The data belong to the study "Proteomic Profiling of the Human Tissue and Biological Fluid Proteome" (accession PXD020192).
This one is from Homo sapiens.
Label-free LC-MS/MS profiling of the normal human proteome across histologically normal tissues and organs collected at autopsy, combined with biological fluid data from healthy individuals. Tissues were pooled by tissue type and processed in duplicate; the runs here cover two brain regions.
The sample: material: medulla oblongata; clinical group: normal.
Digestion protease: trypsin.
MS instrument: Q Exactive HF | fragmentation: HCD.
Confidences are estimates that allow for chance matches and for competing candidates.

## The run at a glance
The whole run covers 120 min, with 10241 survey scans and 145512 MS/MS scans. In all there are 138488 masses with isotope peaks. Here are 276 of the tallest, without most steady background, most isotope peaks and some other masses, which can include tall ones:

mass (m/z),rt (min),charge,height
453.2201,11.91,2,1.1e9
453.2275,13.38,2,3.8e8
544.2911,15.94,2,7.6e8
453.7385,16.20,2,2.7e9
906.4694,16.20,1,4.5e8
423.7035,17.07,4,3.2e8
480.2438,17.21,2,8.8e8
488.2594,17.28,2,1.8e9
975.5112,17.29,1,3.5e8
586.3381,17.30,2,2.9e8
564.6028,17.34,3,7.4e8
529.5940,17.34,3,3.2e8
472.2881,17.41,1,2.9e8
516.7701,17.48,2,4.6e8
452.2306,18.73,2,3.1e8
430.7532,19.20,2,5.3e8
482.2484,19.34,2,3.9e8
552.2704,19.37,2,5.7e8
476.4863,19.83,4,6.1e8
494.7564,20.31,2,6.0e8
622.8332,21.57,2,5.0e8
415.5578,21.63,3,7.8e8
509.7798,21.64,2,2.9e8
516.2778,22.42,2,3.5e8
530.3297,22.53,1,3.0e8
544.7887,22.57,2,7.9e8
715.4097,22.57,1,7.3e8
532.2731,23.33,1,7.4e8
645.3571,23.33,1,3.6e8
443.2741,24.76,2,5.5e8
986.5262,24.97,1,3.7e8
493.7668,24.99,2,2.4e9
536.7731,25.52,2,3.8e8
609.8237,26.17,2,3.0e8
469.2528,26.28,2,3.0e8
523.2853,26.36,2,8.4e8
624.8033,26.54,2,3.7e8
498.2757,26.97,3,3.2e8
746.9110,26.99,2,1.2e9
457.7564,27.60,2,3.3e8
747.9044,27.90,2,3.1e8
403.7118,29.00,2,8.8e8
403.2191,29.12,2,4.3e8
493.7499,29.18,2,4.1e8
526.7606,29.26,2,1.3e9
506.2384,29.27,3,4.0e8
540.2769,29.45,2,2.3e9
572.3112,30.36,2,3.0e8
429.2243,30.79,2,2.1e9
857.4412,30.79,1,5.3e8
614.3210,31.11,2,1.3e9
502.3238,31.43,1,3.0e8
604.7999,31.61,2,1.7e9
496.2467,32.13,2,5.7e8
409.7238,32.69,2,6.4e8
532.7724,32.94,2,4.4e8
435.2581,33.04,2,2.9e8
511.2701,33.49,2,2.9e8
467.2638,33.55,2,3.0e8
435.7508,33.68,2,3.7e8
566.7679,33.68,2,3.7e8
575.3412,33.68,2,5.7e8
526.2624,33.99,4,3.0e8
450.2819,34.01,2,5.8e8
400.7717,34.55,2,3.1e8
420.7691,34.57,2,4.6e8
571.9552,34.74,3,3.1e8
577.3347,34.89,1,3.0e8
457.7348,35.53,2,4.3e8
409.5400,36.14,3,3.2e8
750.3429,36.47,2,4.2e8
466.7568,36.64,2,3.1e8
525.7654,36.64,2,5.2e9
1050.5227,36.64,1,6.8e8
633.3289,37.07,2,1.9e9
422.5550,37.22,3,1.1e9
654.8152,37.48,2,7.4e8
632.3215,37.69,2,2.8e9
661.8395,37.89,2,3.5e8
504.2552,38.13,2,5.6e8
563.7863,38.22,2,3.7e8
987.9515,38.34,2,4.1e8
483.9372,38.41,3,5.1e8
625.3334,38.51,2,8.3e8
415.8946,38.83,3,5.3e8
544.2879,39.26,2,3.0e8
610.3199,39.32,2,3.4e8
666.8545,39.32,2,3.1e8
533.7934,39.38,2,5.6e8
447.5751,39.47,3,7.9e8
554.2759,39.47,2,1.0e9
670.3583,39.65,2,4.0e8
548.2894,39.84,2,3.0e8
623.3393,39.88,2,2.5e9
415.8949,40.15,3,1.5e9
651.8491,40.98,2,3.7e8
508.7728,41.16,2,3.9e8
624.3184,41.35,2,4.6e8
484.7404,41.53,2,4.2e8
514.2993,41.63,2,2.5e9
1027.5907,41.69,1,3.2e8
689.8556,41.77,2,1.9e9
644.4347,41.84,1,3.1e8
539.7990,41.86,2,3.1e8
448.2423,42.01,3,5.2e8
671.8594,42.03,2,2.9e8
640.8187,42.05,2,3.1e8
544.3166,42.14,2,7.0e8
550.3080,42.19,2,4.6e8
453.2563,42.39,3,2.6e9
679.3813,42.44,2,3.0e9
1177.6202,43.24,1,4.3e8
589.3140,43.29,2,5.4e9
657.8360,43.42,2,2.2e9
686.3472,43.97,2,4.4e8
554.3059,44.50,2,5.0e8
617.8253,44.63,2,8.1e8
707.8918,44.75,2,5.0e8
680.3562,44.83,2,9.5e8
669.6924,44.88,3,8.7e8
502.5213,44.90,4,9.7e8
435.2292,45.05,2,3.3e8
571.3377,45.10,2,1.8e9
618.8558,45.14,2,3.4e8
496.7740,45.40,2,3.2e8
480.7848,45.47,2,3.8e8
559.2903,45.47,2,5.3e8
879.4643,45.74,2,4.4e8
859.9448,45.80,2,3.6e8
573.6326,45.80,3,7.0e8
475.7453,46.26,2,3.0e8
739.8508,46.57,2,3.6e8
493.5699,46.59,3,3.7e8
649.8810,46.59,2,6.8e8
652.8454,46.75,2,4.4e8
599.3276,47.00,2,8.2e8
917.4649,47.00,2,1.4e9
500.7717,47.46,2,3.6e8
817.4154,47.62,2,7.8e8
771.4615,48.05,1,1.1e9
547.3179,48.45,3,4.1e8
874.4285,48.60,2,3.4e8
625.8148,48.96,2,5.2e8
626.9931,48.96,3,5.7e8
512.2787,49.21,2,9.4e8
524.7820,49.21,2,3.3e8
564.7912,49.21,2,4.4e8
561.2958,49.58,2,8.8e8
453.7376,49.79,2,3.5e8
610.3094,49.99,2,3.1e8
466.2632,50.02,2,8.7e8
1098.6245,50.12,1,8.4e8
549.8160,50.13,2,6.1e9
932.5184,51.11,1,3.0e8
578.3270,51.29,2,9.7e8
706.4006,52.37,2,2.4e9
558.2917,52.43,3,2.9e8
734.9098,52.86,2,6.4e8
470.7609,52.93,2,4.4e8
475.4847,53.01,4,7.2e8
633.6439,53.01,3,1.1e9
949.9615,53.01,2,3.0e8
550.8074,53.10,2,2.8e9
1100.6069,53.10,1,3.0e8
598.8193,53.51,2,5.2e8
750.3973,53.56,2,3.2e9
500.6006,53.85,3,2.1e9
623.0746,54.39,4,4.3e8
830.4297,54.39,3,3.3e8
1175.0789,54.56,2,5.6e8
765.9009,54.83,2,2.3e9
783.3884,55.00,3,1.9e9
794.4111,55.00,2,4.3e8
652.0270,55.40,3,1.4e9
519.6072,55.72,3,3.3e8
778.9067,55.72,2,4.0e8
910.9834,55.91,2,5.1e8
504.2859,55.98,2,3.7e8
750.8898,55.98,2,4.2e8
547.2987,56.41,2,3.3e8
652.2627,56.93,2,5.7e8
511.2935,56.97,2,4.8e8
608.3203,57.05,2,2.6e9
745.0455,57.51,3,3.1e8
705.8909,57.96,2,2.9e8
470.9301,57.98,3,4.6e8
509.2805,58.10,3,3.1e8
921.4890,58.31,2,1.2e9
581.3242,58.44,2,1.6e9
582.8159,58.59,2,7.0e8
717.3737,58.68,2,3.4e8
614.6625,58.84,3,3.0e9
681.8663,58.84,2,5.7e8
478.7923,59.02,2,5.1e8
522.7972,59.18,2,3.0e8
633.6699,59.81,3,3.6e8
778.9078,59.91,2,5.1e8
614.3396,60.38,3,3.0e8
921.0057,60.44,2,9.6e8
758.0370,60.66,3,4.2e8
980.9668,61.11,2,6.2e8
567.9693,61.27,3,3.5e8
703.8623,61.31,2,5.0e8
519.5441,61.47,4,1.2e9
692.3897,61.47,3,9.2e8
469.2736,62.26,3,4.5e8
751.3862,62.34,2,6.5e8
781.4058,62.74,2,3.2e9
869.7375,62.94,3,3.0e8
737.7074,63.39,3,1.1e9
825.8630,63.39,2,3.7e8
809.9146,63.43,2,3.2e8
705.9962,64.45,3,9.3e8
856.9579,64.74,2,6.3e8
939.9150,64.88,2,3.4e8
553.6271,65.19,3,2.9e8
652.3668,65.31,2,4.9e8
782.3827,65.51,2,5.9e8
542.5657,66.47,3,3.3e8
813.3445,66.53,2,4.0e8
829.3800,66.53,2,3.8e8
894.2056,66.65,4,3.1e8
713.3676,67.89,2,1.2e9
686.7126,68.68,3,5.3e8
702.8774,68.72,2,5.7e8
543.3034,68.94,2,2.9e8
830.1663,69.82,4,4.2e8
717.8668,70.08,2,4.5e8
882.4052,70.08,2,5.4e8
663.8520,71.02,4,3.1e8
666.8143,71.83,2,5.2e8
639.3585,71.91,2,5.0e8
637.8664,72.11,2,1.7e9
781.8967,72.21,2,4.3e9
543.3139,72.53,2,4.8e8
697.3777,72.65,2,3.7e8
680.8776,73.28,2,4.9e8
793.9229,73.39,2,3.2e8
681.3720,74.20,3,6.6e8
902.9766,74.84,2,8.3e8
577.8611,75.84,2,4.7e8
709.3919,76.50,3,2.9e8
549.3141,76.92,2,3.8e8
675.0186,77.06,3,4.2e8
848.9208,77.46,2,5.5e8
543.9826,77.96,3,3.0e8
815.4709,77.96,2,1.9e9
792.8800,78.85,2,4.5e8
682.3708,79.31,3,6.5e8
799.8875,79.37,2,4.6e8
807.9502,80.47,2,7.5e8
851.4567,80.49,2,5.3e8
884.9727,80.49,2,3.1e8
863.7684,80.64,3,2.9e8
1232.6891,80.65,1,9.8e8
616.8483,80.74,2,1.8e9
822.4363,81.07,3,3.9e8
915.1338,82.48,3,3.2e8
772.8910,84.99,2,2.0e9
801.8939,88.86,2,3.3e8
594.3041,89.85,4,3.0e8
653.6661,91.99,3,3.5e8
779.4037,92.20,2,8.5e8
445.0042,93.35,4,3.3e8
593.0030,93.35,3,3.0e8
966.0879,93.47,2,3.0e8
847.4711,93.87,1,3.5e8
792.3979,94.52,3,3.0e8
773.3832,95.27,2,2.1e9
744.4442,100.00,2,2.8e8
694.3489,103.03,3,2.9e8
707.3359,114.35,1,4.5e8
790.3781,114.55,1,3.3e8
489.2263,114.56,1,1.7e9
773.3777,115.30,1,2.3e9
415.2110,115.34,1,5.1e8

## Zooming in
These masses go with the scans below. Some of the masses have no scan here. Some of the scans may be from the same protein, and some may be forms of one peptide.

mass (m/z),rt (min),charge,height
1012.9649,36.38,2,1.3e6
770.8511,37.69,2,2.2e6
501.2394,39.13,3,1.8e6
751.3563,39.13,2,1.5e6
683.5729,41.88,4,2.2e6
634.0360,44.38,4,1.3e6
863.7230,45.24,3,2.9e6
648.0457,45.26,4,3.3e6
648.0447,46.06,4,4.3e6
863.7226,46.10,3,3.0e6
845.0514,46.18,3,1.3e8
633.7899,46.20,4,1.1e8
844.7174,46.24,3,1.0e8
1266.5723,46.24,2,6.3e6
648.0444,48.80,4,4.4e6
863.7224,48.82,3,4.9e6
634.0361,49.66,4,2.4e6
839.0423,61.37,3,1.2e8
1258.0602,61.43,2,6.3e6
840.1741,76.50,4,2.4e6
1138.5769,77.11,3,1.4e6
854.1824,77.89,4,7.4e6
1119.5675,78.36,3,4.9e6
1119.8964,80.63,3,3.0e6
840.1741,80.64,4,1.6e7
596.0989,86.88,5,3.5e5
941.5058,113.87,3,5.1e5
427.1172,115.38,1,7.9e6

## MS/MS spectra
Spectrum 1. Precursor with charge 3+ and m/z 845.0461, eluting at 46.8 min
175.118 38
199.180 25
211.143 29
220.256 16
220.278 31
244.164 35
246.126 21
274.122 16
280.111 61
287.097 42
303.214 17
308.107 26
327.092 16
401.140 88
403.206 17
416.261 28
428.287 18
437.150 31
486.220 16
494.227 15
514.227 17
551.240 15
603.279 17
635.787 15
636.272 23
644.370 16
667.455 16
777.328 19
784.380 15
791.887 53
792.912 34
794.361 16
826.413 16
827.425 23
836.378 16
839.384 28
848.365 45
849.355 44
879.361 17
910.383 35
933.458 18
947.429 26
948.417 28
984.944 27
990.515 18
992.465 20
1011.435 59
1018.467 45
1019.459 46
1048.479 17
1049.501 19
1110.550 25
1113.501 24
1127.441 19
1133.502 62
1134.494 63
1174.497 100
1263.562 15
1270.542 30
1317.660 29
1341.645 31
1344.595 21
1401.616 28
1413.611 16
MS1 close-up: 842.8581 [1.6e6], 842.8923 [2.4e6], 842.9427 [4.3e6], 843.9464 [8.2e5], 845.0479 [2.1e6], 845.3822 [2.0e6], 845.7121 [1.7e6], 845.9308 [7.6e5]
Ions assigned:
ion	m/z
y(1)	175.118
b(4)-18^2	274.122
a(2)	280.111
b(2)	308.107
b(3)	437.150
y(11)^2	635.787
y(6)	777.328
precursor-17^3	839.384
y(7)	848.365
b(7)	879.361
y(8)	947.429
y(18)^2	984.944
b(8)	992.465
y(9)	1018.467
y(20)^2	1113.501
y(10)	1133.502
b(10)-18	1174.497
b(11)	1263.562
y(11)	1270.542
Sequences that fit:
  C[Carbamidomethyl]FEKNEAIQ[Deamidated]AAHDAVAQEGQC[Carbamidomethyl]R: 0.70
Protein: Ubiquitin carboxyl-terminal hydrolase isozyme L1 (UCHL1, P09936), if the peptide is right

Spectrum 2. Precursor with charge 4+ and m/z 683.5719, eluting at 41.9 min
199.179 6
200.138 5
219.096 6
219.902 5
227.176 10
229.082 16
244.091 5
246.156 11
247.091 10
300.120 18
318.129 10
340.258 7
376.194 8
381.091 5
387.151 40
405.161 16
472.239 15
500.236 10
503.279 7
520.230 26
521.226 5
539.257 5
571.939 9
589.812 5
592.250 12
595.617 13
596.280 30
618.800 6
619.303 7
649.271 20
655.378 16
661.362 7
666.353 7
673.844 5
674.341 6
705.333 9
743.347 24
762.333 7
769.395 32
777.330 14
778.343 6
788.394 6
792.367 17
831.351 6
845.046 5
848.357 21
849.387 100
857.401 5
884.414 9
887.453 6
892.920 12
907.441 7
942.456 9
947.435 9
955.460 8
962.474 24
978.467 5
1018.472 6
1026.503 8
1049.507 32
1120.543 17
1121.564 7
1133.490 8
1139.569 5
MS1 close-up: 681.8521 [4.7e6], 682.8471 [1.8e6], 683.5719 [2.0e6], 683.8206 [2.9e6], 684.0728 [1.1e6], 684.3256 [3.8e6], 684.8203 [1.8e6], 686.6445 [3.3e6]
Ions assigned:
ion	m/z
b(2)	200.138
y(4)	520.230
b(15)^3	571.939
b(16)^3	595.617
y(5)	649.271
y(14)-17^2	762.333
y(6)	777.330
b(15)^2	857.401
b(16)-17^2	884.414
b(16)^2	892.920
b(17)^2	942.456
y(8)	947.435
y(9)	1018.472
y(10)	1133.490
Sequences that fit:
  AKC[Carbamidomethyl]FEKNEAIQAAHDAVAQEGQC[Carbamidomethyl]R: 0.90
Protein: Ubiquitin carboxyl-terminal hydrolase isozyme L1 (UCHL1, P09936)

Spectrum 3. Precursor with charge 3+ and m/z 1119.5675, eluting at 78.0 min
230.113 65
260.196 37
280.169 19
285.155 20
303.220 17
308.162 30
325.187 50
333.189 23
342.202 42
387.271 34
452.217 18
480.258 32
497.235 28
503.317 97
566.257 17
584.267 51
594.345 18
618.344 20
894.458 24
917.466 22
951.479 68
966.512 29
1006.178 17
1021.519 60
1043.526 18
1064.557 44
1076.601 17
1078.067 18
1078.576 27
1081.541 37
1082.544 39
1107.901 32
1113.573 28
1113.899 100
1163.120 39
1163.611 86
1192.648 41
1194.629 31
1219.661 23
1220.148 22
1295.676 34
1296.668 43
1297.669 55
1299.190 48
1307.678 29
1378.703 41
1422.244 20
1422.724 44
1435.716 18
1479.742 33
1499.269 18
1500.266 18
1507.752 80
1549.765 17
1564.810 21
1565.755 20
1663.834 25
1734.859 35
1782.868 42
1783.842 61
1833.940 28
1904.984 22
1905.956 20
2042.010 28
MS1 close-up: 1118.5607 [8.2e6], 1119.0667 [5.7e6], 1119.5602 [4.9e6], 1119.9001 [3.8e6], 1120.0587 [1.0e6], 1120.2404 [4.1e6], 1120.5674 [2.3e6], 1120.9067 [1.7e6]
Ions assigned:
ion	m/z
b(2)	230.113
y(2)	260.196
internal IGN	285.155
b(3)-18	325.187
b(5)-17	497.235
y(5)	503.317
b(6)-17	584.267
y(6)	618.344
y(8)	894.458
y(17)^2	917.466
y(9)	951.479
y(19)^2	1021.519
y(10)	1064.557
y(20)^2	1078.067
y(20)^2 iso1	1078.576
precursor-18^3	1113.573
precursor-17^3	1113.899
y(22)^2	1163.120
y(11)	1192.648
b(23)-18^2	1194.629
y(23)^2	1219.661
b(25)-18^2	1296.668
b(13)-18	1297.669
y(12)	1307.678
y(26)^2	1378.703
y(27)^2	1422.244
y(13)	1435.716
y(29)-17^2	1499.269
y(29)^2	1507.752
y(14)	1549.765
y(15)	1663.834
y(16)	1734.859
y(17)	1833.940
y(18)	1904.984
y(19)	2042.010
Sequences that fit:
  QTIGNSC[Carbamidomethyl]GTIGLIHAVANNQDKLGFEDGSVLK: 0.99
Protein: Ubiquitin carboxyl-terminal hydrolase isozyme L1 (UCHL1, P09936)

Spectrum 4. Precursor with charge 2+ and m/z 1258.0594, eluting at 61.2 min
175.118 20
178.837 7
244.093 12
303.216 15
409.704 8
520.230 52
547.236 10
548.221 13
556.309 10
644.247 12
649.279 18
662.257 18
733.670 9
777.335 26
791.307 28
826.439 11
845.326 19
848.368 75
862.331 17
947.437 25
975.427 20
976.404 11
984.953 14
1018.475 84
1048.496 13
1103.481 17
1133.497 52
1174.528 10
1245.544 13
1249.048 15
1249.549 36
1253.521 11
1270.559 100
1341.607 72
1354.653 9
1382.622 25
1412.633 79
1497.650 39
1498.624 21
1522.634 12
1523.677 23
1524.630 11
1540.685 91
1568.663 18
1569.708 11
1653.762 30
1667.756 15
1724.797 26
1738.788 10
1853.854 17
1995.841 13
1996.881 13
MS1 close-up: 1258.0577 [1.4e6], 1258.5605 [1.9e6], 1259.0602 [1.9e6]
Compared with scan 2, the neutral mass is about 216.15 Da lighter. The peaks in common include scan 2's y(4), y(5), y(6), y(8), y(9) and y(10).
Ions assigned:
ion	m/z
y(1)	175.118
internal NE	244.093
y(4)	520.230
b(4)	548.221
b(5)-18	644.247
y(5)	649.279
b(5)	662.257
y(6)	777.335
b(6)	791.307
b(7)-17	845.326
y(7)	848.368
b(7)	862.331
y(8)	947.437
b(8)	975.427
y(9)	1018.475
y(19)^2	1048.496
b(9)	1103.481
y(10)	1133.497
b(10)	1174.528
b(11)	1245.544
precursor-18^2	1249.048
precursor-17^2	1249.549
y(11)-17	1253.521
y(11)	1270.559
y(12)	1341.607
b(12)	1382.622
y(13)	1412.633
b(13)	1497.650
y(14)-17	1523.677
y(14)	1540.685
b(14)	1568.663
y(15)	1653.762
b(15)	1667.756
y(16)	1724.797
b(16)	1738.788
y(17)	1853.854
Sequences that fit:
  C[Pyro-carbamidomethyl]FEKNEAIQAAHDAVAQEGQC[Carbamidomethyl]R: 0.70
Protein: Ubiquitin carboxyl-terminal hydrolase isozyme L1 (UCHL1, P09936), if the peptide is right

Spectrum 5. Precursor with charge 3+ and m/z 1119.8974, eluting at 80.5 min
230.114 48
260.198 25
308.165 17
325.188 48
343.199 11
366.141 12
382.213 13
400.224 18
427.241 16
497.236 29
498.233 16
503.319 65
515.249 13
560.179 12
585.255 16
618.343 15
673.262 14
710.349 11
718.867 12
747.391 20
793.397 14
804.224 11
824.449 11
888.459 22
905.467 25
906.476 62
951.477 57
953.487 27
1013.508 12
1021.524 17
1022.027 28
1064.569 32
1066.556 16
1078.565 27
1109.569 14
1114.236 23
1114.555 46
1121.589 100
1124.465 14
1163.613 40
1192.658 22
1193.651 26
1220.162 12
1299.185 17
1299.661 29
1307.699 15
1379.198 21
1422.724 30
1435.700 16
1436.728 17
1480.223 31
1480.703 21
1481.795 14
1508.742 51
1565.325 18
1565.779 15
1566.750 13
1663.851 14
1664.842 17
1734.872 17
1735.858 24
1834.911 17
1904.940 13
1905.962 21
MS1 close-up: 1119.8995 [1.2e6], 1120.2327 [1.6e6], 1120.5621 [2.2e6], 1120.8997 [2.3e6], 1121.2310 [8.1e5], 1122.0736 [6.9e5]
Against scan 3, the neutral mass is about 0.99 Da heavier. The peaks in common include scan 3's b(2), y(2), y(5), y(6), y(9), y(10), y(11) and y(12). Shifted by that mass: that scan's y(13) to 1436.728, y(15) to 1664.842, y(16) to 1735.858, y(17) to 1834.911, y(18) to 1905.962.
Ions assigned:
ion	m/z
b(2)	230.114
y(2)	260.198
b(3)-18	325.188
b(3)	343.199
b(4)-18	382.213
b(4)	400.224
b(5)-17	497.236
y(5)	503.319
y(6)	618.343
y(13)-17^2	710.349
y(13)^2	718.867
y(7)	747.391
y(9)	951.477
y(18)^2	953.487
y(19)-17^2	1013.508
y(19)^2	1022.027
y(10)	1064.569
y(20)^2	1078.565
precursor-17^3	1114.236
y(22)^2	1163.613
y(11)	1192.658
y(23)^2	1220.162
y(25)^2	1299.185
y(12)	1307.699
y(26)^2	1379.198
y(27)^2	1422.724
b(14)-17	1435.700
y(13)	1436.728
y(15)	1664.842
y(16)	1735.858
y(17)	1834.911
b(19)-17	1904.940
y(18)	1905.962
Sequences that fit:
  QTIGNSC[Carbamidomethyl]GTIGLIHAVANNQ[Deamidated]DKLGFEDGSVLK: 0.85
  QTIGNSC[Carbamidomethyl]GTIGLIHAVAN[Deamidated]NQDKLGFEDGSVLK: 0.05
  QTIGNSC[Carbamidomethyl]GTIGLIHAVANN[Deamidated]QDKLGFEDGSVLK: 0.05
The doubt is over which residue is modified.
Protein: Ubiquitin carboxyl-terminal hydrolase isozyme L1 (UCHL1, P09936)

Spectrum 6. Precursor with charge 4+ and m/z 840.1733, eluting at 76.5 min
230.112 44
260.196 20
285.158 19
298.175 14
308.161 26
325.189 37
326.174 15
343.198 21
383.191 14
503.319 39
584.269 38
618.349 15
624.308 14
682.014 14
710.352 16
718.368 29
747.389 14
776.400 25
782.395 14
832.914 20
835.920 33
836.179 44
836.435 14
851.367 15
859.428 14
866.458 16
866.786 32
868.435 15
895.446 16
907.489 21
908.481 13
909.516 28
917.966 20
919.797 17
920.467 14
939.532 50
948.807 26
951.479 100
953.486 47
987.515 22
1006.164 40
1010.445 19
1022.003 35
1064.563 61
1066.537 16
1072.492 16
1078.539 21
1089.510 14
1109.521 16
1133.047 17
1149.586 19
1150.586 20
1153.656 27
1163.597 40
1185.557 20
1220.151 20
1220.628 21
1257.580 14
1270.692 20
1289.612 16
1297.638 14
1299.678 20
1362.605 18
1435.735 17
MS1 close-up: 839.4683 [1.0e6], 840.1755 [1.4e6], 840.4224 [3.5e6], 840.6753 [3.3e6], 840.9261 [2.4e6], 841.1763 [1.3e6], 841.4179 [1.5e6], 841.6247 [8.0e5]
The same neutral mass as scan 5, in a different charge state, but 4 min earlier. A modification may sit on another residue here, which would move the fragments between the two sites. The peaks in common include scan 5's y(5), y(6), y(7), y(9), y(10), y(18)^2, y(22)^2 and y(23)^2.
Ions assigned:
ion	m/z
b(2)	230.112
y(2)	260.196
internal IGN	285.158
b(3)-18	325.189
b(3)-17	326.174
b(3)	343.198
b(4)-17	383.191
y(5)	503.319
b(6)-17	584.269
y(6)	618.349
y(13)^2	718.368
y(7)	747.389
y(15)^2	832.914
precursor-17^4	835.920
precursor-17^4 iso1	836.179
precursor-17^4 iso2	836.435
y(16)-18^2	859.428
y(25)^3	866.458
y(25)^3 iso1	866.786
y(16)^2	868.435
b(18)-18^2	895.446
y(17)^2	917.966
y(26)^3	919.797
y(27)^3	948.807
y(9)	951.479
y(18)^2	953.486
y(19)^2	1022.003
y(10)	1064.563
b(11)-17	1072.492
y(20)^2	1078.539
b(11)	1089.510
y(22)^2	1163.597
b(12)-17	1185.557
y(23)^2	1220.151
y(24)^2	1270.692
b(13)-18	1297.638
y(13)	1435.735
Sequences that fit:
  QTIGNSC[Carbamidomethyl]GTIGLIHAVANN[Deamidated]QDKLGFEDGSVLK: 0.65
  QTIGNSC[Carbamidomethyl]GTIGLIHAVAN[Deamidated]NQDKLGFEDGSVLK: 0.30
  QTIGNSC[Carbamidomethyl]GTIGLIHAVANNQ[Deamidated]DKLGFEDGSVLK: 0.05
The doubt is over which residue is modified.
Protein: Ubiquitin carboxyl-terminal hydrolase isozyme L1 (UCHL1, P09936)

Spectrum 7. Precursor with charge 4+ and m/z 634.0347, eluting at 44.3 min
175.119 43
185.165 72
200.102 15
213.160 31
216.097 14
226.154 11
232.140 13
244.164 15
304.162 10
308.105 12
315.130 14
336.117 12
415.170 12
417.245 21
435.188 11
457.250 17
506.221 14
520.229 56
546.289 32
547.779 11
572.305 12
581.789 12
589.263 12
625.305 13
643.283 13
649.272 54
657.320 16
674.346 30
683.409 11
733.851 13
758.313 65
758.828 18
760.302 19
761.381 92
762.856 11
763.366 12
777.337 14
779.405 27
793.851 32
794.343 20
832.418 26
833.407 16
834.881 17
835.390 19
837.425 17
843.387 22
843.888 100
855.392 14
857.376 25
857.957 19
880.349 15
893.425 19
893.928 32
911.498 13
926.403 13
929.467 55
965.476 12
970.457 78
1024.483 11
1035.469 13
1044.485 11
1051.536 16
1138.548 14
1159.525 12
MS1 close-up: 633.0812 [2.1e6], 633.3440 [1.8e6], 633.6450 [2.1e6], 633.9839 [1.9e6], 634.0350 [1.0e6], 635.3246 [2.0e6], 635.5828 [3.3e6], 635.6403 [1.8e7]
Relative to scan 2, the neutral mass is about 198.15 Da lighter. Shared peaks include scan 2's y(4), y(5) and y(6). Moved by the same mass, divided by the ion's charge: that scan's b(16)^2 to 793.851 (b(14)^2 here), b(17)^2 to 843.387 (b(15)^2 here).
Ions assigned:
ion	m/z
y(1)	175.119
b(2)	308.105
y(4)	520.229
y(5)	649.272
y(6)-17	760.302
y(6)	777.337
b(14)^2	793.851
b(15)-17^2	834.881
b(15)-17^2 iso1	835.390
b(15)^2	843.387
b(7)	880.349
Sequences that fit:
  C[Carbamidomethyl]FEKN[Deamidated]EAIQAAHDAVAQEGQC[Carbamidomethyl]R: 0.85
Protein: Ubiquitin carboxyl-terminal hydrolase isozyme L1 (UCHL1, P09936)

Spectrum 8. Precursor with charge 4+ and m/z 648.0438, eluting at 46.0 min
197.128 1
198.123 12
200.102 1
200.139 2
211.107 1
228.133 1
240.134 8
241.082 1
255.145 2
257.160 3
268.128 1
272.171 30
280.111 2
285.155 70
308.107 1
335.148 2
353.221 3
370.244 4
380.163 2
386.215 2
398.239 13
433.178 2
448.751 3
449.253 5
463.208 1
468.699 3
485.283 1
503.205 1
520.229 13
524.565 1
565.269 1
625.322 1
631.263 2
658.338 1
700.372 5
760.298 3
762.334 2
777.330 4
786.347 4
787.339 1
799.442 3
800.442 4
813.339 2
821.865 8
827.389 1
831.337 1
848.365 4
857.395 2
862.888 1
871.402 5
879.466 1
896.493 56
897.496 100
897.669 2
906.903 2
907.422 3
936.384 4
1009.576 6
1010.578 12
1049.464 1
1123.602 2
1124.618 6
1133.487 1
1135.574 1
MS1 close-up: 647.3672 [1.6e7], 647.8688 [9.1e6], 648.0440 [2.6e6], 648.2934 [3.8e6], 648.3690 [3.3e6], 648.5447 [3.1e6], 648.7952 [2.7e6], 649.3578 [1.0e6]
Ions assigned:
ion	m/z
a(2)	280.111
b(2)	308.107
y(2)	335.148
y(6)-18^2	380.163
b(6)^2	433.178
y(3)	463.208
b(7)^2	468.699
y(4)-17	503.205
y(4)	520.229
b(13)^3	524.565
y(5)-18	631.263
y(6)-17	760.298
y(14)-17^2	762.334
y(6)	777.330
b(13)^2	786.347
b(14)^2	821.865
y(15)^2	827.389
y(7)-17	831.337
y(7)	848.365
b(15)-17^2	862.888
b(15)^2	871.402
b(7)	936.384
b(8)	1049.464
y(10)	1133.487
Sequences that fit:
  C[Carbamidomethyl]FEK[Carbamidomethyl]NEAIQAAHDAVAQEGQC[Carbamidomethyl]R: 0.25
  [Carbamidomethyl]-C[Carbamidomethyl]FEKNEAIQAAHDAVAQEGQC[Carbamidomethyl]R: 0.25
  C[Carbamidomethyl]FEKNE[Carbamidomethyl]AIQAAHDAVAQEGQC[Carbamidomethyl]R: 0.10
  C[Carbamidomethyl]FE[Carbamidomethyl]KNEAIQAAHDAVAQEGQC[Carbamidomethyl]R: 0.10
The doubt is over which residue is modified.
Protein: Ubiquitin carboxyl-terminal hydrolase isozyme L1 (UCHL1, P09936), if the peptide is right

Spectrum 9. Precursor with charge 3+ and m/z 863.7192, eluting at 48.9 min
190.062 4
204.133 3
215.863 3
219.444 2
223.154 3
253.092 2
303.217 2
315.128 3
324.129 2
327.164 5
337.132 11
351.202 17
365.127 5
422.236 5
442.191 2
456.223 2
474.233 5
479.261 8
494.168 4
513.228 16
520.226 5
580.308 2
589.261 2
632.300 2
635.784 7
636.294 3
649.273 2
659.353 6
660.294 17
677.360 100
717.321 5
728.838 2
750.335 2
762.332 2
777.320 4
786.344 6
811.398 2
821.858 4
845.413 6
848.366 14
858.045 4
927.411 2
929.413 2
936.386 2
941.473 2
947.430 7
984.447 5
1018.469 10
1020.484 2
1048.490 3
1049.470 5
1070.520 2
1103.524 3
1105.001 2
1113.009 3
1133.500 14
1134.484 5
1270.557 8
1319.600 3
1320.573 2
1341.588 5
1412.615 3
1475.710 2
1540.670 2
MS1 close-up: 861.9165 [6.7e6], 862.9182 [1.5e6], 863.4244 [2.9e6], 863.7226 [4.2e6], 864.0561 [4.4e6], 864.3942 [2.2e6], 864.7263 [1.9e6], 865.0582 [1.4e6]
Against scan 7, the neutral mass is about 56.03 Da heavier. Recurring here: scan 7's y(4), y(5) and y(6). Moved by the same mass, divided by the ion's charge: scan 7's b(7) to 936.386, b(14)^2 to 821.858.
Ions assigned:
ion	m/z
a(1)	190.062
internal HD	253.092
internal NEA	315.128
internal AHD	324.129
a(2)	337.132
b(2)	365.127
b(3)	494.168
y(4)	520.226
b(9)^2	589.261
y(11)^2	635.784
y(5)	649.273
b(11)^2	660.294
b(12)^2	728.838
y(14)-17^2	762.332
y(6)	777.320
b(13)^2	786.344
b(14)^2	821.858
y(7)	848.366
precursor-17^3	858.045
y(17)^2	927.411
y(8)-18	929.413
b(7)	936.386
y(8)	947.430
y(18)^2	984.447
y(9)	1018.469
y(19)^2	1048.490
b(8)	1049.470
y(20)^2	1113.009
y(10)	1133.500
y(11)	1270.557
b(11)	1319.600
y(12)	1341.588
y(13)	1412.615
y(14)	1540.670
Sequences that fit:
  [Carbamidomethyl]-C[Carbamidomethyl]FEKNEAIQAAHDAVAQEGQC[Carbamidomethyl]R: 0.70
Protein: Ubiquitin carboxyl-terminal hydrolase isozyme L1 (UCHL1, P09936), if the peptide is right

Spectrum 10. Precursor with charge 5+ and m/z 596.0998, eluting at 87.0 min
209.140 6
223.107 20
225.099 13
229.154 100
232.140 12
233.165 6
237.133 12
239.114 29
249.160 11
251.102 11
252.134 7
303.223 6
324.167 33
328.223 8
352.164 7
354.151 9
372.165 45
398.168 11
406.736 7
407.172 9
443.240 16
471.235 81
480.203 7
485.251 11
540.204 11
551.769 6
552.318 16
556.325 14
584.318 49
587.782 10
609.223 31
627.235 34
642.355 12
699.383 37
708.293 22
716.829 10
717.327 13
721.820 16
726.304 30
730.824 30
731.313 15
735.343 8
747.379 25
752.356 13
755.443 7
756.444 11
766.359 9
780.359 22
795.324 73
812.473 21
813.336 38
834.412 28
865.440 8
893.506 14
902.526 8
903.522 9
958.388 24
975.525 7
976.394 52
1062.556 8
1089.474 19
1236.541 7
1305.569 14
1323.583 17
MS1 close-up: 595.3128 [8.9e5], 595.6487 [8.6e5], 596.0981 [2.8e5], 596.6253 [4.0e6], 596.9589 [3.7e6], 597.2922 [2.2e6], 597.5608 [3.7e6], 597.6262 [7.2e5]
Ions assigned:
ion	m/z
y(2)	232.140
b(9)^2	551.769
y(10)^2	587.782
y(6)	752.356
y(7)	865.440
Sequences that fit:
  VDDKVNFHFILFNNVDGHLYELDGR: 0.60
Protein: Ubiquitin carboxyl-terminal hydrolase isozyme L1 (UCHL1, P09936), if the peptide is right

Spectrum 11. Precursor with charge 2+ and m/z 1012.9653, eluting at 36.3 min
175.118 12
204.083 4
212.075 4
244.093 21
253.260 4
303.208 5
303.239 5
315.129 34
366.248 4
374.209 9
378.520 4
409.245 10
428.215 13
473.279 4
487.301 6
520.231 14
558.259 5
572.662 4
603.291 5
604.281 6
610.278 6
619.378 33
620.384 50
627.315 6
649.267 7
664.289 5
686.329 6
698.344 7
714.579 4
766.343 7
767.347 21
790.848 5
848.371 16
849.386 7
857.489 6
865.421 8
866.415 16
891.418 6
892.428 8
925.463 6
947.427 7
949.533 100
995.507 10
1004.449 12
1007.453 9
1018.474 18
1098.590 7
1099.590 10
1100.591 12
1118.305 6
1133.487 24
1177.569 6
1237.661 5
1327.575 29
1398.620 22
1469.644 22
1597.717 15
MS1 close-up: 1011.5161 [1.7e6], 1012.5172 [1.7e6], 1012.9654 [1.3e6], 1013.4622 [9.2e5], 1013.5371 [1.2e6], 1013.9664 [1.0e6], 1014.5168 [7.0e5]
Compared with scan 2, this peptide measures about 706.34 Da lighter. Recurring here: scan 2's y(4), y(5), y(8), y(9) and y(10).
Ions assigned:
ion	m/z
y(1)	175.118
b(2)	244.093
b(3)	315.129
b(4)	428.215
y(4)	520.231
y(10)-18^2	558.259
b(6)-17	610.278
b(6)	627.315
y(5)	649.267
y(11)^2	664.289
b(7)	698.344
y(14)-17^2	790.848
y(7)	848.371
y(16)^2	891.418
b(8)	892.428
y(8)	947.427
precursor-17^2	1004.449
b(9)	1007.453
y(9)	1018.474
y(10)	1133.487
b(11)	1177.569
y(11)	1327.575
y(12)	1398.620
y(13)	1469.644
y(14)	1597.717
Sequences that fit:
  NEAIQAAH[Carbamidomethyl]DAVAQEGQC[Carbamidomethyl]R: 0.90
Protein: Ubiquitin carboxyl-terminal hydrolase isozyme L1 (UCHL1, P09936)

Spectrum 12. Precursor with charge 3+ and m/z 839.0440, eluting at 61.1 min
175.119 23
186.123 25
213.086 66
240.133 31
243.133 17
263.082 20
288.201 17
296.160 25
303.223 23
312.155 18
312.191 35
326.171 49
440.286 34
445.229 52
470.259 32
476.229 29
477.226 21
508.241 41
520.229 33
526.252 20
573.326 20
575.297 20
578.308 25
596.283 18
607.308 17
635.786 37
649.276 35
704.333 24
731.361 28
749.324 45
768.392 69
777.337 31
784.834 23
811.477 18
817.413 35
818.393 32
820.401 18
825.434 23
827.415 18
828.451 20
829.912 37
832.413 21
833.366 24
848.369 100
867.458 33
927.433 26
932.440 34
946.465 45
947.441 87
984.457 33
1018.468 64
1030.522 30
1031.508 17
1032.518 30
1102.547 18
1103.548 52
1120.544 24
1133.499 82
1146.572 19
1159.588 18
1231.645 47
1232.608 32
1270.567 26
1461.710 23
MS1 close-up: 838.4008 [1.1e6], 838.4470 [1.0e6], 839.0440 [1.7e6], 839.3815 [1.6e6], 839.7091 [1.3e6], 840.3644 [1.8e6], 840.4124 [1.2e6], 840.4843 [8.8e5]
Relative to scan 7, the neutral mass is about 18.00 Da lighter. The peaks in common include scan 7's y(1), y(4), y(5) and y(6). Moved by the same mass, divided by the ion's charge: scan 7's b(14)^2 to 784.834.
Ions assigned:
ion	m/z
y(1)	175.119
a(2)	263.082
y(4)	520.229
y(11)^2	635.786
y(5)	649.276
b(13)^2	749.324
y(6)	777.337
b(14)^2	784.834
y(15)-18^2	818.393
precursor-17^3	833.366
y(7)	848.369
y(17)^2	927.433
y(8)	947.441
y(18)^2	984.457
y(9)	1018.468
y(10)	1133.499
y(11)	1270.567
Sequences that fit:
  C[Pyro-carbamidomethyl]FEKNEAIQAAHDAVAQEGQC[Carbamidomethyl]R: 0.70
Protein: Ubiquitin carboxyl-terminal hydrolase isozyme L1 (UCHL1, P09936), if the peptide is right

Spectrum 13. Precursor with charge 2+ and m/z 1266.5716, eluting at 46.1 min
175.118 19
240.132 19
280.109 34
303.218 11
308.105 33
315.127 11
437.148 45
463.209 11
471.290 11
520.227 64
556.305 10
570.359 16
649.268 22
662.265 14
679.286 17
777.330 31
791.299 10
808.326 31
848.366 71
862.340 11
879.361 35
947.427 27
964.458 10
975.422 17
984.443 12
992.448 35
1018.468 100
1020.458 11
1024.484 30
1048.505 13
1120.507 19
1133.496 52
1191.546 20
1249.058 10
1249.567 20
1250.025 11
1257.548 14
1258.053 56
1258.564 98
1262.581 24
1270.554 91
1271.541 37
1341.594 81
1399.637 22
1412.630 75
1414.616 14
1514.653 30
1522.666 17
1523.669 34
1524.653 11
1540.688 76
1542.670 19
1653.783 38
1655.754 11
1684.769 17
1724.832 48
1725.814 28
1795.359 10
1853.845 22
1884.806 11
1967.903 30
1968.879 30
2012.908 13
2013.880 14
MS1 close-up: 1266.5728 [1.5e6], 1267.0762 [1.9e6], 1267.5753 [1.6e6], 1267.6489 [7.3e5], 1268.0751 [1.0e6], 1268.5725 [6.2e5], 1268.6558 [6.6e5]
Against scan 7, the neutral mass is about 0.98 Da lighter. Recurring here: scan 7's b(2), y(1), y(4), y(5) and y(6). Moved by the same mass: scan 7's b(7) to 879.361.
Ions assigned:
ion	m/z
y(1)	175.118
a(2)	280.109
b(2)	308.105
internal NEA	315.127
b(3)	437.148
y(3)	463.209
y(4)	520.227
y(5)	649.268
b(5)-17	662.265
b(5)	679.286
y(6)	777.330
b(6)-17	791.299
b(6)	808.326
y(7)	848.366
b(7)-17	862.340
b(7)	879.361
y(8)	947.427
a(8)	964.458
b(8)-17	975.422
y(18)^2	984.443
b(8)	992.448
y(9)	1018.468
y(19)^2	1048.505
b(9)	1120.507
y(10)	1133.496
b(10)	1191.546
precursor-17^2	1258.053
precursor-17^2 iso1	1258.564
b(11)	1262.581
y(11)	1270.554
y(12)	1341.594
b(12)	1399.637
y(13)	1412.630
b(13)	1514.653
y(14)-18	1522.666
y(14)-17	1523.669
y(14)	1540.688
y(15)	1653.783
b(15)	1684.769
y(17)	1853.845
y(18)	1967.903
b(18)	2012.908
Sequences that fit:
  C[Carbamidomethyl]FEKNEAIQAAHDAVAQEGQC[Carbamidomethyl]R: 0.99
Protein: Ubiquitin carboxyl-terminal hydrolase isozyme L1 (UCHL1, P09936)

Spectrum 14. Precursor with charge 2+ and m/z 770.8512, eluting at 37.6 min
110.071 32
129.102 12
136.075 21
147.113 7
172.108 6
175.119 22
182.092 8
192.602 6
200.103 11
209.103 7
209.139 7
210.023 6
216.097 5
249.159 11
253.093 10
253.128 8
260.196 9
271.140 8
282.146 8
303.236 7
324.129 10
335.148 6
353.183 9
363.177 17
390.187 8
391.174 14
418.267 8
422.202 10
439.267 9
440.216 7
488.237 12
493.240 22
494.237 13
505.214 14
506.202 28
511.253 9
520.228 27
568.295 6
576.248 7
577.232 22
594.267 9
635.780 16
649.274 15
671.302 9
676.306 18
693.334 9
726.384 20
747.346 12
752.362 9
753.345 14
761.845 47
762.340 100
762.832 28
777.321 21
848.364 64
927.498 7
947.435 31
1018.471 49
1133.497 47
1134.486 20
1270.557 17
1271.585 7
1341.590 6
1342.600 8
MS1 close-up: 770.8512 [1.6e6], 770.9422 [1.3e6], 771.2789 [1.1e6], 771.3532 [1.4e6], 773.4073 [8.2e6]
Against scan 11, this peptide measures about 484.23 Da lighter. Recurring here: that scan's y(1), y(4), y(5), y(7), y(8), y(9) and y(10). Shifted by that mass: that scan's b(11) to 693.334 (b(7) here).
Ions assigned:
ion	m/z
immonium H	110.071
a(2)	172.108
y(1)	175.119
b(2)-18	182.092
b(2)	200.103
internal AH	209.103
internal HD	253.093
b(3)-18	253.128
b(3)	271.140
internal AHD	324.129
y(2)	335.148
b(4)-18	390.187
b(4)-17	391.174
b(5)-18	505.214
b(5)-17	506.202
y(4)	520.228
b(6)-18	576.248
b(6)-17	577.232
b(6)	594.267
y(11)^2	635.780
y(5)	649.274
y(12)^2	671.302
b(7)-17	676.306
b(7)	693.334
b(8)-17	747.346
precursor-18^2	761.845
precursor-17^2	762.340
y(6)	777.321
y(7)	848.364
y(8)	947.435
y(9)	1018.471
y(10)	1133.497
y(11)	1270.557
y(12)	1341.590
y(12) iso1	1342.600
Sequences that fit:
  QAAHDAVAQEGQC[Carbamidomethyl]R: 0.99
Protein: Ubiquitin carboxyl-terminal hydrolase isozyme L1 (UCHL1, P09936)

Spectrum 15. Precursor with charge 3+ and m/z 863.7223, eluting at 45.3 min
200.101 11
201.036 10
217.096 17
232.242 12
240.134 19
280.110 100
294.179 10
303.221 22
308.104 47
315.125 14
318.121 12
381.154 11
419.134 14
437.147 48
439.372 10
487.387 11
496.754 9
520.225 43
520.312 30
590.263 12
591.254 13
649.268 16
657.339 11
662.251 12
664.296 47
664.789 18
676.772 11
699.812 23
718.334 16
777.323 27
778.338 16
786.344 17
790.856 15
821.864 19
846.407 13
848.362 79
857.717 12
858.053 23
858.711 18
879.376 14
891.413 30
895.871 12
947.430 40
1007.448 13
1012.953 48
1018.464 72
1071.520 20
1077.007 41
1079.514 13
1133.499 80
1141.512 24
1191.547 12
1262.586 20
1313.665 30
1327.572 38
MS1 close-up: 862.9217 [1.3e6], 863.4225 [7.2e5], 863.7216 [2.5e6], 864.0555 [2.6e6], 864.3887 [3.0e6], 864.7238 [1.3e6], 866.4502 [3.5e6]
Against scan 13, this peptide measures about 57.02 Da heavier. Recurring here: scan 13's b(11), y(4), y(5), y(6), y(7), y(8), y(9) and y(10). Moved by the same mass, divided by the ion's charge: scan 13's y(11) to 1327.572, y(18)^2 to 1012.953, y(19)^2 to 1077.007.
Ions assigned:
ion	m/z
internal QA	200.101
a(2)	280.110
b(2)	308.104
y(2)-17	318.121
b(3)-18	419.134
b(3)	437.147
y(4)	520.225
y(5)	649.268
b(5)-17	662.251
y(11)^2	664.296
y(12)^2	699.812
y(19)^3	718.334
y(6)	777.323
b(13)^2	786.344
y(14)-17^2	790.856
b(14)^2	821.864
y(7)	848.362
precursor-18^3	857.717
precursor-17^3	858.053
b(7)	879.376
y(16)^2	891.413
y(8)	947.430
y(18)^2	1012.953
y(9)	1018.464
y(19)^2	1077.007
y(10)	1133.499
y(20)^2	1141.512
b(10)	1191.547
b(11)	1262.586
y(11)	1327.572
Sequences that fit:
  C[Carbamidomethyl]FEKNEAIQAAH[Carbamidomethyl]DAVAQEGQC[Carbamidomethyl]R: 0.90
Protein: Ubiquitin carboxyl-terminal hydrolase isozyme L1 (UCHL1, P09936)

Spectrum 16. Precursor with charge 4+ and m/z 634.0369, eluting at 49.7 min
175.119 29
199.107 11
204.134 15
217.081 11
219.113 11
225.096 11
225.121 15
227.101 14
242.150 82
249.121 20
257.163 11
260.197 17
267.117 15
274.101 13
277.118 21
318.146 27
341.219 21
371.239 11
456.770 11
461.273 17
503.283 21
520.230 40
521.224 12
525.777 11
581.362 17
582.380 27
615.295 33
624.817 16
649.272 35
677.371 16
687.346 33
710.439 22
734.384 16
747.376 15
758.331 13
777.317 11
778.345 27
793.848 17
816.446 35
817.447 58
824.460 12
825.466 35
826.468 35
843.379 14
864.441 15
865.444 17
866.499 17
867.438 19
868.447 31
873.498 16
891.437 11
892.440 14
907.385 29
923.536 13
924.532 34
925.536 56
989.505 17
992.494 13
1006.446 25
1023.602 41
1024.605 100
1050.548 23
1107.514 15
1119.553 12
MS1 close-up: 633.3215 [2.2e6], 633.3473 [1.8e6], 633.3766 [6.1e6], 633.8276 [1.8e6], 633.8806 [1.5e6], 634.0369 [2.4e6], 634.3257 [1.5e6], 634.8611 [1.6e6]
Ions assigned:
ion	m/z
y(1)	175.119
y(4)	520.230
y(5)	649.272
b(13)^2	758.331
b(14)^2	793.848
b(15)^2	843.379
Sequences that fit:
  C[Carbamidomethyl]FEKN[Deamidated]EAIQAAHDAVAQEGQC[Carbamidomethyl]R: 0.45
  C[Carbamidomethyl]FEKNEAIQ[Deamidated]AAHDAVAQEGQC[Carbamidomethyl]R: 0.25
The doubt is over which residue is modified.
Protein: Ubiquitin carboxyl-terminal hydrolase isozyme L1 (UCHL1, P09936), if the peptide is right

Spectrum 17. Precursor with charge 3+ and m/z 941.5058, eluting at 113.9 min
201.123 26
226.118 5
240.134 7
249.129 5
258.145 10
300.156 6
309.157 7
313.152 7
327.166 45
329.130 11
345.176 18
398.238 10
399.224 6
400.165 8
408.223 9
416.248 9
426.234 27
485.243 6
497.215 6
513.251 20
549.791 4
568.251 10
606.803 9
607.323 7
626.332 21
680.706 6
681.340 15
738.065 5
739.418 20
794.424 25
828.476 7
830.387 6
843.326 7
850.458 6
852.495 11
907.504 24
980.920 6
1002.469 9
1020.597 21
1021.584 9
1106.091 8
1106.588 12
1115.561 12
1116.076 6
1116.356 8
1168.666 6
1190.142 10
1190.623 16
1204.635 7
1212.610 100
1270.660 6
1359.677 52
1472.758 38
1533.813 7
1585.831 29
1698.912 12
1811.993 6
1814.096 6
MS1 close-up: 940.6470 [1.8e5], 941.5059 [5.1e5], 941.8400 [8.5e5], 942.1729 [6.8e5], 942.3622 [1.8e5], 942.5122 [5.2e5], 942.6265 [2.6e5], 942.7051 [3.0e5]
Ions assigned:
ion	m/z
b(2)	201.123
b(3)-18	240.134
b(3)	258.145
b(4)-18	327.166
b(4)	345.176
internal APAC[Carbamidomethyl]	400.165
b(5)-18	426.234
internal PAPAC[Carbamidomethyl]	497.215
internal PAC[Carbamidomethyl]AL	513.251
internal PAPAC[Carbamidomethyl]A	568.251
y(10)^2	606.803
internal PAC[Carbamidomethyl]ALL	626.332
y(6)	830.387
y(8)	1002.469
y(19)^2	1106.091
b(12)-18	1106.588
y(9)	1115.561
y(21)^2	1190.142
y(10)	1212.610
y(11)	1359.677
y(12)	1472.758
y(13)	1585.831
y(14)	1698.912
y(15)	1811.993
Sequences that fit:
  SLGSVPAPAC[Carbamidomethyl]ALLLLFPLTAQHENFR: 0.99
Protein: Ubiquitin carboxyl-terminal hydrolase isozyme L1 (UCHL1, P09936)

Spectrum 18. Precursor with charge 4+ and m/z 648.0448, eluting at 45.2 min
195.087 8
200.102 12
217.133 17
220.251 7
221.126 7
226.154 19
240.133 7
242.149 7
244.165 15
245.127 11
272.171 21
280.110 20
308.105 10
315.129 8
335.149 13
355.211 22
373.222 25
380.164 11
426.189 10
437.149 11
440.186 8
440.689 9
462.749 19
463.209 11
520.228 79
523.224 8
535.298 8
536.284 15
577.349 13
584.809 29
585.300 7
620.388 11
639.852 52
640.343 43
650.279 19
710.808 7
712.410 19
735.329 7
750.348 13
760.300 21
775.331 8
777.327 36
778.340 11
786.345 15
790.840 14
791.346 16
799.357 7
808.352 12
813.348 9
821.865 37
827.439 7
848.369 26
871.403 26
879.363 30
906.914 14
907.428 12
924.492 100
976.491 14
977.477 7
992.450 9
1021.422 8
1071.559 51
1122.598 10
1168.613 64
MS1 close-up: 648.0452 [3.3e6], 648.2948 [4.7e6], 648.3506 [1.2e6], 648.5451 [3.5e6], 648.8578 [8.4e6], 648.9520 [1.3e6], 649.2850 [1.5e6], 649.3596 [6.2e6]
Same neutral mass as scan 15, at another charge and at about the same time. Shared peaks include that scan's b(2), b(3), b(7), b(13)^2, b(14)^2, y(4), y(6) and y(7).
Ions assigned:
ion	m/z
internal AVA	242.149
a(2)	280.110
b(2)	308.105
internal NEA	315.129
y(2)	335.149
y(6)-18^2	380.164
b(3)	437.149
b(7)^2	440.186
b(7)^2 iso1	440.689
y(3)	463.209
y(4)	520.228
y(13)^2	735.329
y(6)-17	760.300
y(6)	777.327
b(13)^2	786.345
y(14)-17^2	790.840
y(14)-17^2 iso1	791.346
y(14)^2	799.357
b(14)-17^2	813.348
b(14)^2	821.865
y(7)	848.369
b(15)^2	871.403
b(7)	879.363
b(16)^2	906.914
b(8)	992.450
Sequences that fit:
  C[Carbamidomethyl]FEKNEAIQAAH[Carbamidomethyl]DAVAQEGQC[Carbamidomethyl]R: 0.65
  C[Carbamidomethyl]FEKNEAIQAAHD[Carbamidomethyl]AVAQEGQC[Carbamidomethyl]R: 0.05
The doubt is over which residue is modified.
Protein: Ubiquitin carboxyl-terminal hydrolase isozyme L1 (UCHL1, P09936), if the peptide is right

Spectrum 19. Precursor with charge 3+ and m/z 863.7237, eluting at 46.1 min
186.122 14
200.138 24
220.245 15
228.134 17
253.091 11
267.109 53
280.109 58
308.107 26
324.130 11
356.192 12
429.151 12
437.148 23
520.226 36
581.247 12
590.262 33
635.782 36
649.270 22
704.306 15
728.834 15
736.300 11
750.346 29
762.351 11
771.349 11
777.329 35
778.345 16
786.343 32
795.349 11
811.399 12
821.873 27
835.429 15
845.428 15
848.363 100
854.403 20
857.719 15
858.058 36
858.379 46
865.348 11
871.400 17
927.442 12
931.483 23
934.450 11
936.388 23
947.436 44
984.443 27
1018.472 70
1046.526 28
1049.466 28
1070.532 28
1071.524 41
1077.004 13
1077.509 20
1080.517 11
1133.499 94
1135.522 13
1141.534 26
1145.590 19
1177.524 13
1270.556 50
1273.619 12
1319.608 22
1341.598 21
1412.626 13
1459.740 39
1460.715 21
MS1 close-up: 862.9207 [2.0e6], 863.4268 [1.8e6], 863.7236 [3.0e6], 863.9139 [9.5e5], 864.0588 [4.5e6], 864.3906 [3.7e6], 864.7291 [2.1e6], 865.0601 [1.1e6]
Same precursor as scan 15. A modification may sit on another residue here, which would move the fragments between the two sites. Recurring here: that scan's y(5), y(6), y(7), y(8), y(9), y(10), y(19)^2 and y(20)^2.
Ions assigned:
ion	m/z
internal HD	253.091
a(2)	280.109
b(2)	308.107
internal AHD	324.130
b(3)	437.148
y(4)	520.226
y(11)^2	635.782
y(5)	649.270
b(12)^2	728.834
b(5)	736.300
y(6)	777.329
b(13)^2	786.343
b(14)^2	821.873
y(7)	848.363
y(16)-17^2	854.403
precursor-18^3	857.719
precursor-17^3	858.058
b(6)	865.348
b(15)^2	871.400
y(17)^2	927.442
b(7)	936.388
y(8)	947.436
y(18)^2	984.443
y(9)	1018.472
b(8)	1049.466
y(19)^2	1077.004
y(19)^2 iso1	1077.509
y(10)	1133.499
y(20)^2	1141.534
b(9)	1177.524
y(11)	1270.556
b(11)	1319.608
y(12)	1341.598
y(13)	1412.626
Sequences that fit:
  C[Carbamidomethyl]FEK[Carbamidomethyl]NEAIQAAHDAVAQEGQC[Carbamidomethyl]R: 0.90
Protein: Ubiquitin carboxyl-terminal hydrolase isozyme L1 (UCHL1, P09936)

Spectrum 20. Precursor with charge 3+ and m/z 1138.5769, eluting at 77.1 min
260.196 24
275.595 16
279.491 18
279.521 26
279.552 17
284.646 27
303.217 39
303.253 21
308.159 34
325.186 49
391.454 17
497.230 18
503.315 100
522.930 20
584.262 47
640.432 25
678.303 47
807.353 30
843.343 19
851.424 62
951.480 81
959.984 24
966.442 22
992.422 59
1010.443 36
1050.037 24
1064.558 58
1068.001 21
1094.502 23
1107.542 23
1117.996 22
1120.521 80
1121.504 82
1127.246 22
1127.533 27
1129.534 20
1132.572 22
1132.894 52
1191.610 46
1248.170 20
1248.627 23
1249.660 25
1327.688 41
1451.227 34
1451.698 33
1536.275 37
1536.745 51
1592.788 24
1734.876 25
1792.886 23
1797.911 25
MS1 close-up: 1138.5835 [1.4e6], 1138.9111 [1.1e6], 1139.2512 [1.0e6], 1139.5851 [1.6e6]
Ions assigned:
ion	m/z
y(2)	260.196
b(3)-18	325.186
b(5)-17	497.230
y(5)	503.315
b(6)-17	584.262
y(9)	951.480
y(19)^2	1050.037
y(10)	1064.558
precursor-18^3	1132.572
precursor-17^3	1132.894
y(22)^2	1191.610
y(23)^2	1248.170
y(29)^2	1536.275
y(30)^2	1592.788
y(16)	1734.876
Sequences that fit:
  QTIGNSC[Carbamidomethyl]GTIGLIH[Carbamidomethyl]AVANNQDKLGFEDGSVLK: 0.25
  QTIGNSC[Carbamidomethyl]GTIGLIHAVANNQDK[Carbamidomethyl]LGFEDGSVLK: 0.15
The doubt is over which residue is modified.
Protein: Ubiquitin carboxyl-terminal hydrolase isozyme L1 (UCHL1, P09936), if the peptide is right

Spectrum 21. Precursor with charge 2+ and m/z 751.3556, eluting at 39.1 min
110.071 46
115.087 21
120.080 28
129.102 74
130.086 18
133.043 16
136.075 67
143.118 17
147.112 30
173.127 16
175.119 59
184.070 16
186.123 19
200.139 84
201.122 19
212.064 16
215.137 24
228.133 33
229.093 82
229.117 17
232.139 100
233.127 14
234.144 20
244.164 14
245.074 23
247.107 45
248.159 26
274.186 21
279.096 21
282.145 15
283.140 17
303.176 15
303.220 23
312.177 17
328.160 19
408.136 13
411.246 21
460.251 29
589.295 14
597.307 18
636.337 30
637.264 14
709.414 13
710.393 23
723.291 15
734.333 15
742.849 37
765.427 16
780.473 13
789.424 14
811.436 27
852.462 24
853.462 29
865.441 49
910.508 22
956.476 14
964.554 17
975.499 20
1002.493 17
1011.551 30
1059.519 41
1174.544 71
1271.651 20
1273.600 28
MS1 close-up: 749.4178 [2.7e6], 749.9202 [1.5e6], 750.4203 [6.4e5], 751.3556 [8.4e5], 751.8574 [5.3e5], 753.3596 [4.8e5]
Ions assigned:
ion	m/z
immonium H	110.071
immonium Y	136.075
y(1)	175.119
b(2)-17	212.064
b(2)	229.093
y(2)	232.139
b(3)	328.160
y(4)	460.251
y(5)	589.295
b(6)	637.264
y(6)-18	734.333
precursor-17^2	742.849
y(7)	865.441
y(8)	1002.493
y(9)	1059.519
y(10)	1174.544
y(11)	1273.600
Sequences that fit:
  NNVDGHLYELDGR: 0.99
Protein: Ubiquitin carboxyl-terminal hydrolase isozyme L1 (UCHL1, P09936)

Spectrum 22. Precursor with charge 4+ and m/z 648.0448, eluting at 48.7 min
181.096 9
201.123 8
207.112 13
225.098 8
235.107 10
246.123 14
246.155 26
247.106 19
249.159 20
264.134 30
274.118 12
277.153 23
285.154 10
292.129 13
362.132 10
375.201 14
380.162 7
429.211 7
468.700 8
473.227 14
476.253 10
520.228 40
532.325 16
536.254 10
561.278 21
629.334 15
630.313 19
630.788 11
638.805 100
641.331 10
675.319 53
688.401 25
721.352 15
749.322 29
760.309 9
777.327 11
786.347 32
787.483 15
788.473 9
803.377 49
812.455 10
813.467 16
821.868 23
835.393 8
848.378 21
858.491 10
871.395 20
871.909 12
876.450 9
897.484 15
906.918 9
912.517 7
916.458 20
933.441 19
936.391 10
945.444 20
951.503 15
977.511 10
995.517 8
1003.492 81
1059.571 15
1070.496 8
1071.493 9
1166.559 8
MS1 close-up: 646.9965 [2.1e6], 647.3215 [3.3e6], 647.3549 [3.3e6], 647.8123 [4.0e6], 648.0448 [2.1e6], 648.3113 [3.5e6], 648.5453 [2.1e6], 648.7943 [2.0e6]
Ions assigned:
ion	m/z
y(6)-18^2	380.162
b(7)^2	468.700
y(4)	520.228
y(6)-17	760.309
y(6)	777.327
b(13)^2	786.347
b(14)^2	821.868
y(7)	848.378
b(15)^2	871.395
b(16)^2	906.918
b(7)	936.391
Sequences that fit:
  [Carbamidomethyl]-C[Carbamidomethyl]FEKNEAIQAAHDAVAQEGQC[Carbamidomethyl]R: 0.20
  C[Carbamidomethyl]FEK[Carbamidomethyl]NEAIQAAHDAVAQEGQC[Carbamidomethyl]R: 0.05
The doubt is over which residue is modified.
Protein: Ubiquitin carboxyl-terminal hydrolase isozyme L1 (UCHL1, P09936), if the peptide is right

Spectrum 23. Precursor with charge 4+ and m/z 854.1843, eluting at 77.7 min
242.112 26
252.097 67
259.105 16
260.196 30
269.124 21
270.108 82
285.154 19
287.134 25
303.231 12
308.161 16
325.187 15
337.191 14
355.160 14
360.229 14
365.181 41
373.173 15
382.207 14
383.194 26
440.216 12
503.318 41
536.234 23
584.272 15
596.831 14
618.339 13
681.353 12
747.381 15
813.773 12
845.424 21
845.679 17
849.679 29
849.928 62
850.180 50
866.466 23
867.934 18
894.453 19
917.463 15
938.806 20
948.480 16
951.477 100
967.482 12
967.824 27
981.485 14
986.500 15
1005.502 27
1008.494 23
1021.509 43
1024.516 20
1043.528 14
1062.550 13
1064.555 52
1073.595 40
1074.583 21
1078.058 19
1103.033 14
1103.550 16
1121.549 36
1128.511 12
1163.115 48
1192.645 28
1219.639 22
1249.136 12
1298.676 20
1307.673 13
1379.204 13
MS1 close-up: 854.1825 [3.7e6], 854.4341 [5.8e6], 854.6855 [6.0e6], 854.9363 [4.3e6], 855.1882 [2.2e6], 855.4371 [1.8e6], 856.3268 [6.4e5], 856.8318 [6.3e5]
Ions assigned: -
Sequences that fit: unassigned

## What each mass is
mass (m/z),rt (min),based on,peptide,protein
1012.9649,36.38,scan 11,NEAIQAAH[Carbamidomethyl]DAVAQEGQC[Carbamidomethyl]R,UCHL1
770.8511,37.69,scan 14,QAAHDAVAQEGQC[Carbamidomethyl]R,UCHL1
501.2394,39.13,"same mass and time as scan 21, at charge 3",NNVDGHLYELDGR,UCHL1
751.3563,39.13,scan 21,NNVDGHLYELDGR,UCHL1
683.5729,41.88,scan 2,AKC[Carbamidomethyl]FEKNEAIQAAHDAVAQEGQC[Carbamidomethyl]R,UCHL1
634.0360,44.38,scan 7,C[Carbamidomethyl]FEKN[Deamidated]EAIQAAHDAVAQEGQC[Carbamidomethyl]R,UCHL1
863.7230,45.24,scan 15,C[Carbamidomethyl]FEKNEAIQAAH[Carbamidomethyl]DAVAQEGQC[Carbamidomethyl]R,UCHL1
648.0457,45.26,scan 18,C[Carbamidomethyl]FEKNEAIQAAH[Carbamidomethyl]DAVAQEGQC[Carbamidomethyl]R (uncertain),"UCHL1, if the peptide is right"
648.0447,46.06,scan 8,C[Carbamidomethyl]FEK[Carbamidomethyl]NEAIQAAHDAVAQEGQC[Carbamidomethyl]R (only a guess),"UCHL1, if the peptide is right"
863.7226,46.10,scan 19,C[Carbamidomethyl]FEK[Carbamidomethyl]NEAIQAAHDAVAQEGQC[Carbamidomethyl]R,UCHL1
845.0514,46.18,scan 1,C[Carbamidomethyl]FEKNEAIQ[Deamidated]AAHDAVAQEGQC[Carbamidomethyl]R (uncertain),"UCHL1, if the peptide is right"
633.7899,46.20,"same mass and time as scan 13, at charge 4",C[Carbamidomethyl]FEKNEAIQAAHDAVAQEGQC[Carbamidomethyl]R,UCHL1
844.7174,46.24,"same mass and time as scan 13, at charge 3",C[Carbamidomethyl]FEKNEAIQAAHDAVAQEGQC[Carbamidomethyl]R,UCHL1
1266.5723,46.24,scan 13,C[Carbamidomethyl]FEKNEAIQAAHDAVAQEGQC[Carbamidomethyl]R,UCHL1
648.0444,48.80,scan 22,[Carbamidomethyl]-C[Carbamidomethyl]FEKNEAIQAAHDAVAQEGQC[Carbamidomethyl]R (only a guess),"UCHL1, if the peptide is right"
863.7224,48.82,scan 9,[Carbamidomethyl]-C[Carbamidomethyl]FEKNEAIQAAHDAVAQEGQC[Carbamidomethyl]R (uncertain),"UCHL1, if the peptide is right"
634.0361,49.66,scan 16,C[Carbamidomethyl]FEKN[Deamidated]EAIQAAHDAVAQEGQC[Carbamidomethyl]R (only a guess),"UCHL1, if the peptide is right"
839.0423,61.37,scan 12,C[Pyro-carbamidomethyl]FEKNEAIQAAHDAVAQEGQC[Carbamidomethyl]R (uncertain),"UCHL1, if the peptide is right"
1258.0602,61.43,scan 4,C[Pyro-carbamidomethyl]FEKNEAIQAAHDAVAQEGQC[Carbamidomethyl]R (uncertain),"UCHL1, if the peptide is right"
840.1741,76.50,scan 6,QTIGNSC[Carbamidomethyl]GTIGLIHAVANN[Deamidated]QDKLGFEDGSVLK (site uncertain),UCHL1
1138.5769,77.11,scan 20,QTIGNSC[Carbamidomethyl]GTIGLIH[Carbamidomethyl]AVANNQDKLGFEDGSVLK (only a guess),"UCHL1, if the peptide is right"
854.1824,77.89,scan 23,not assigned,-
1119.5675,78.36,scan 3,QTIGNSC[Carbamidomethyl]GTIGLIHAVANNQDKLGFEDGSVLK,UCHL1
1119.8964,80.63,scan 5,QTIGNSC[Carbamidomethyl]GTIGLIHAVANNQ[Deamidated]DKLGFEDGSVLK (site uncertain),UCHL1
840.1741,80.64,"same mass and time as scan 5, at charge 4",QTIGNSC[Carbamidomethyl]GTIGLIHAVANNQ[Deamidated]DKLGFEDGSVLK (site uncertain),UCHL1
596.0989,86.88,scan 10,VDDKVNFHFILFNNVDGHLYELDGR (uncertain),"UCHL1, if the peptide is right"
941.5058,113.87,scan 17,SLGSVPAPAC[Carbamidomethyl]ALLLLFPLTAQHENFR,UCHL1
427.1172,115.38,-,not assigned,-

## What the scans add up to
- Scans 2, 3, 5, 6, 7, 11, 13, 14, 15, 17, 19 and 21: 7 peptides of Ubiquitin carboxyl-terminal hydrolase isozyme L1 (UCHL1, P09936). These scans cover residues 38-63, 84-115, 130-153 and 166-178 of its 223 residues. Scans 1, 4, 8, 9, 10, 12, 16, 18, 20 and 22 may belong here too.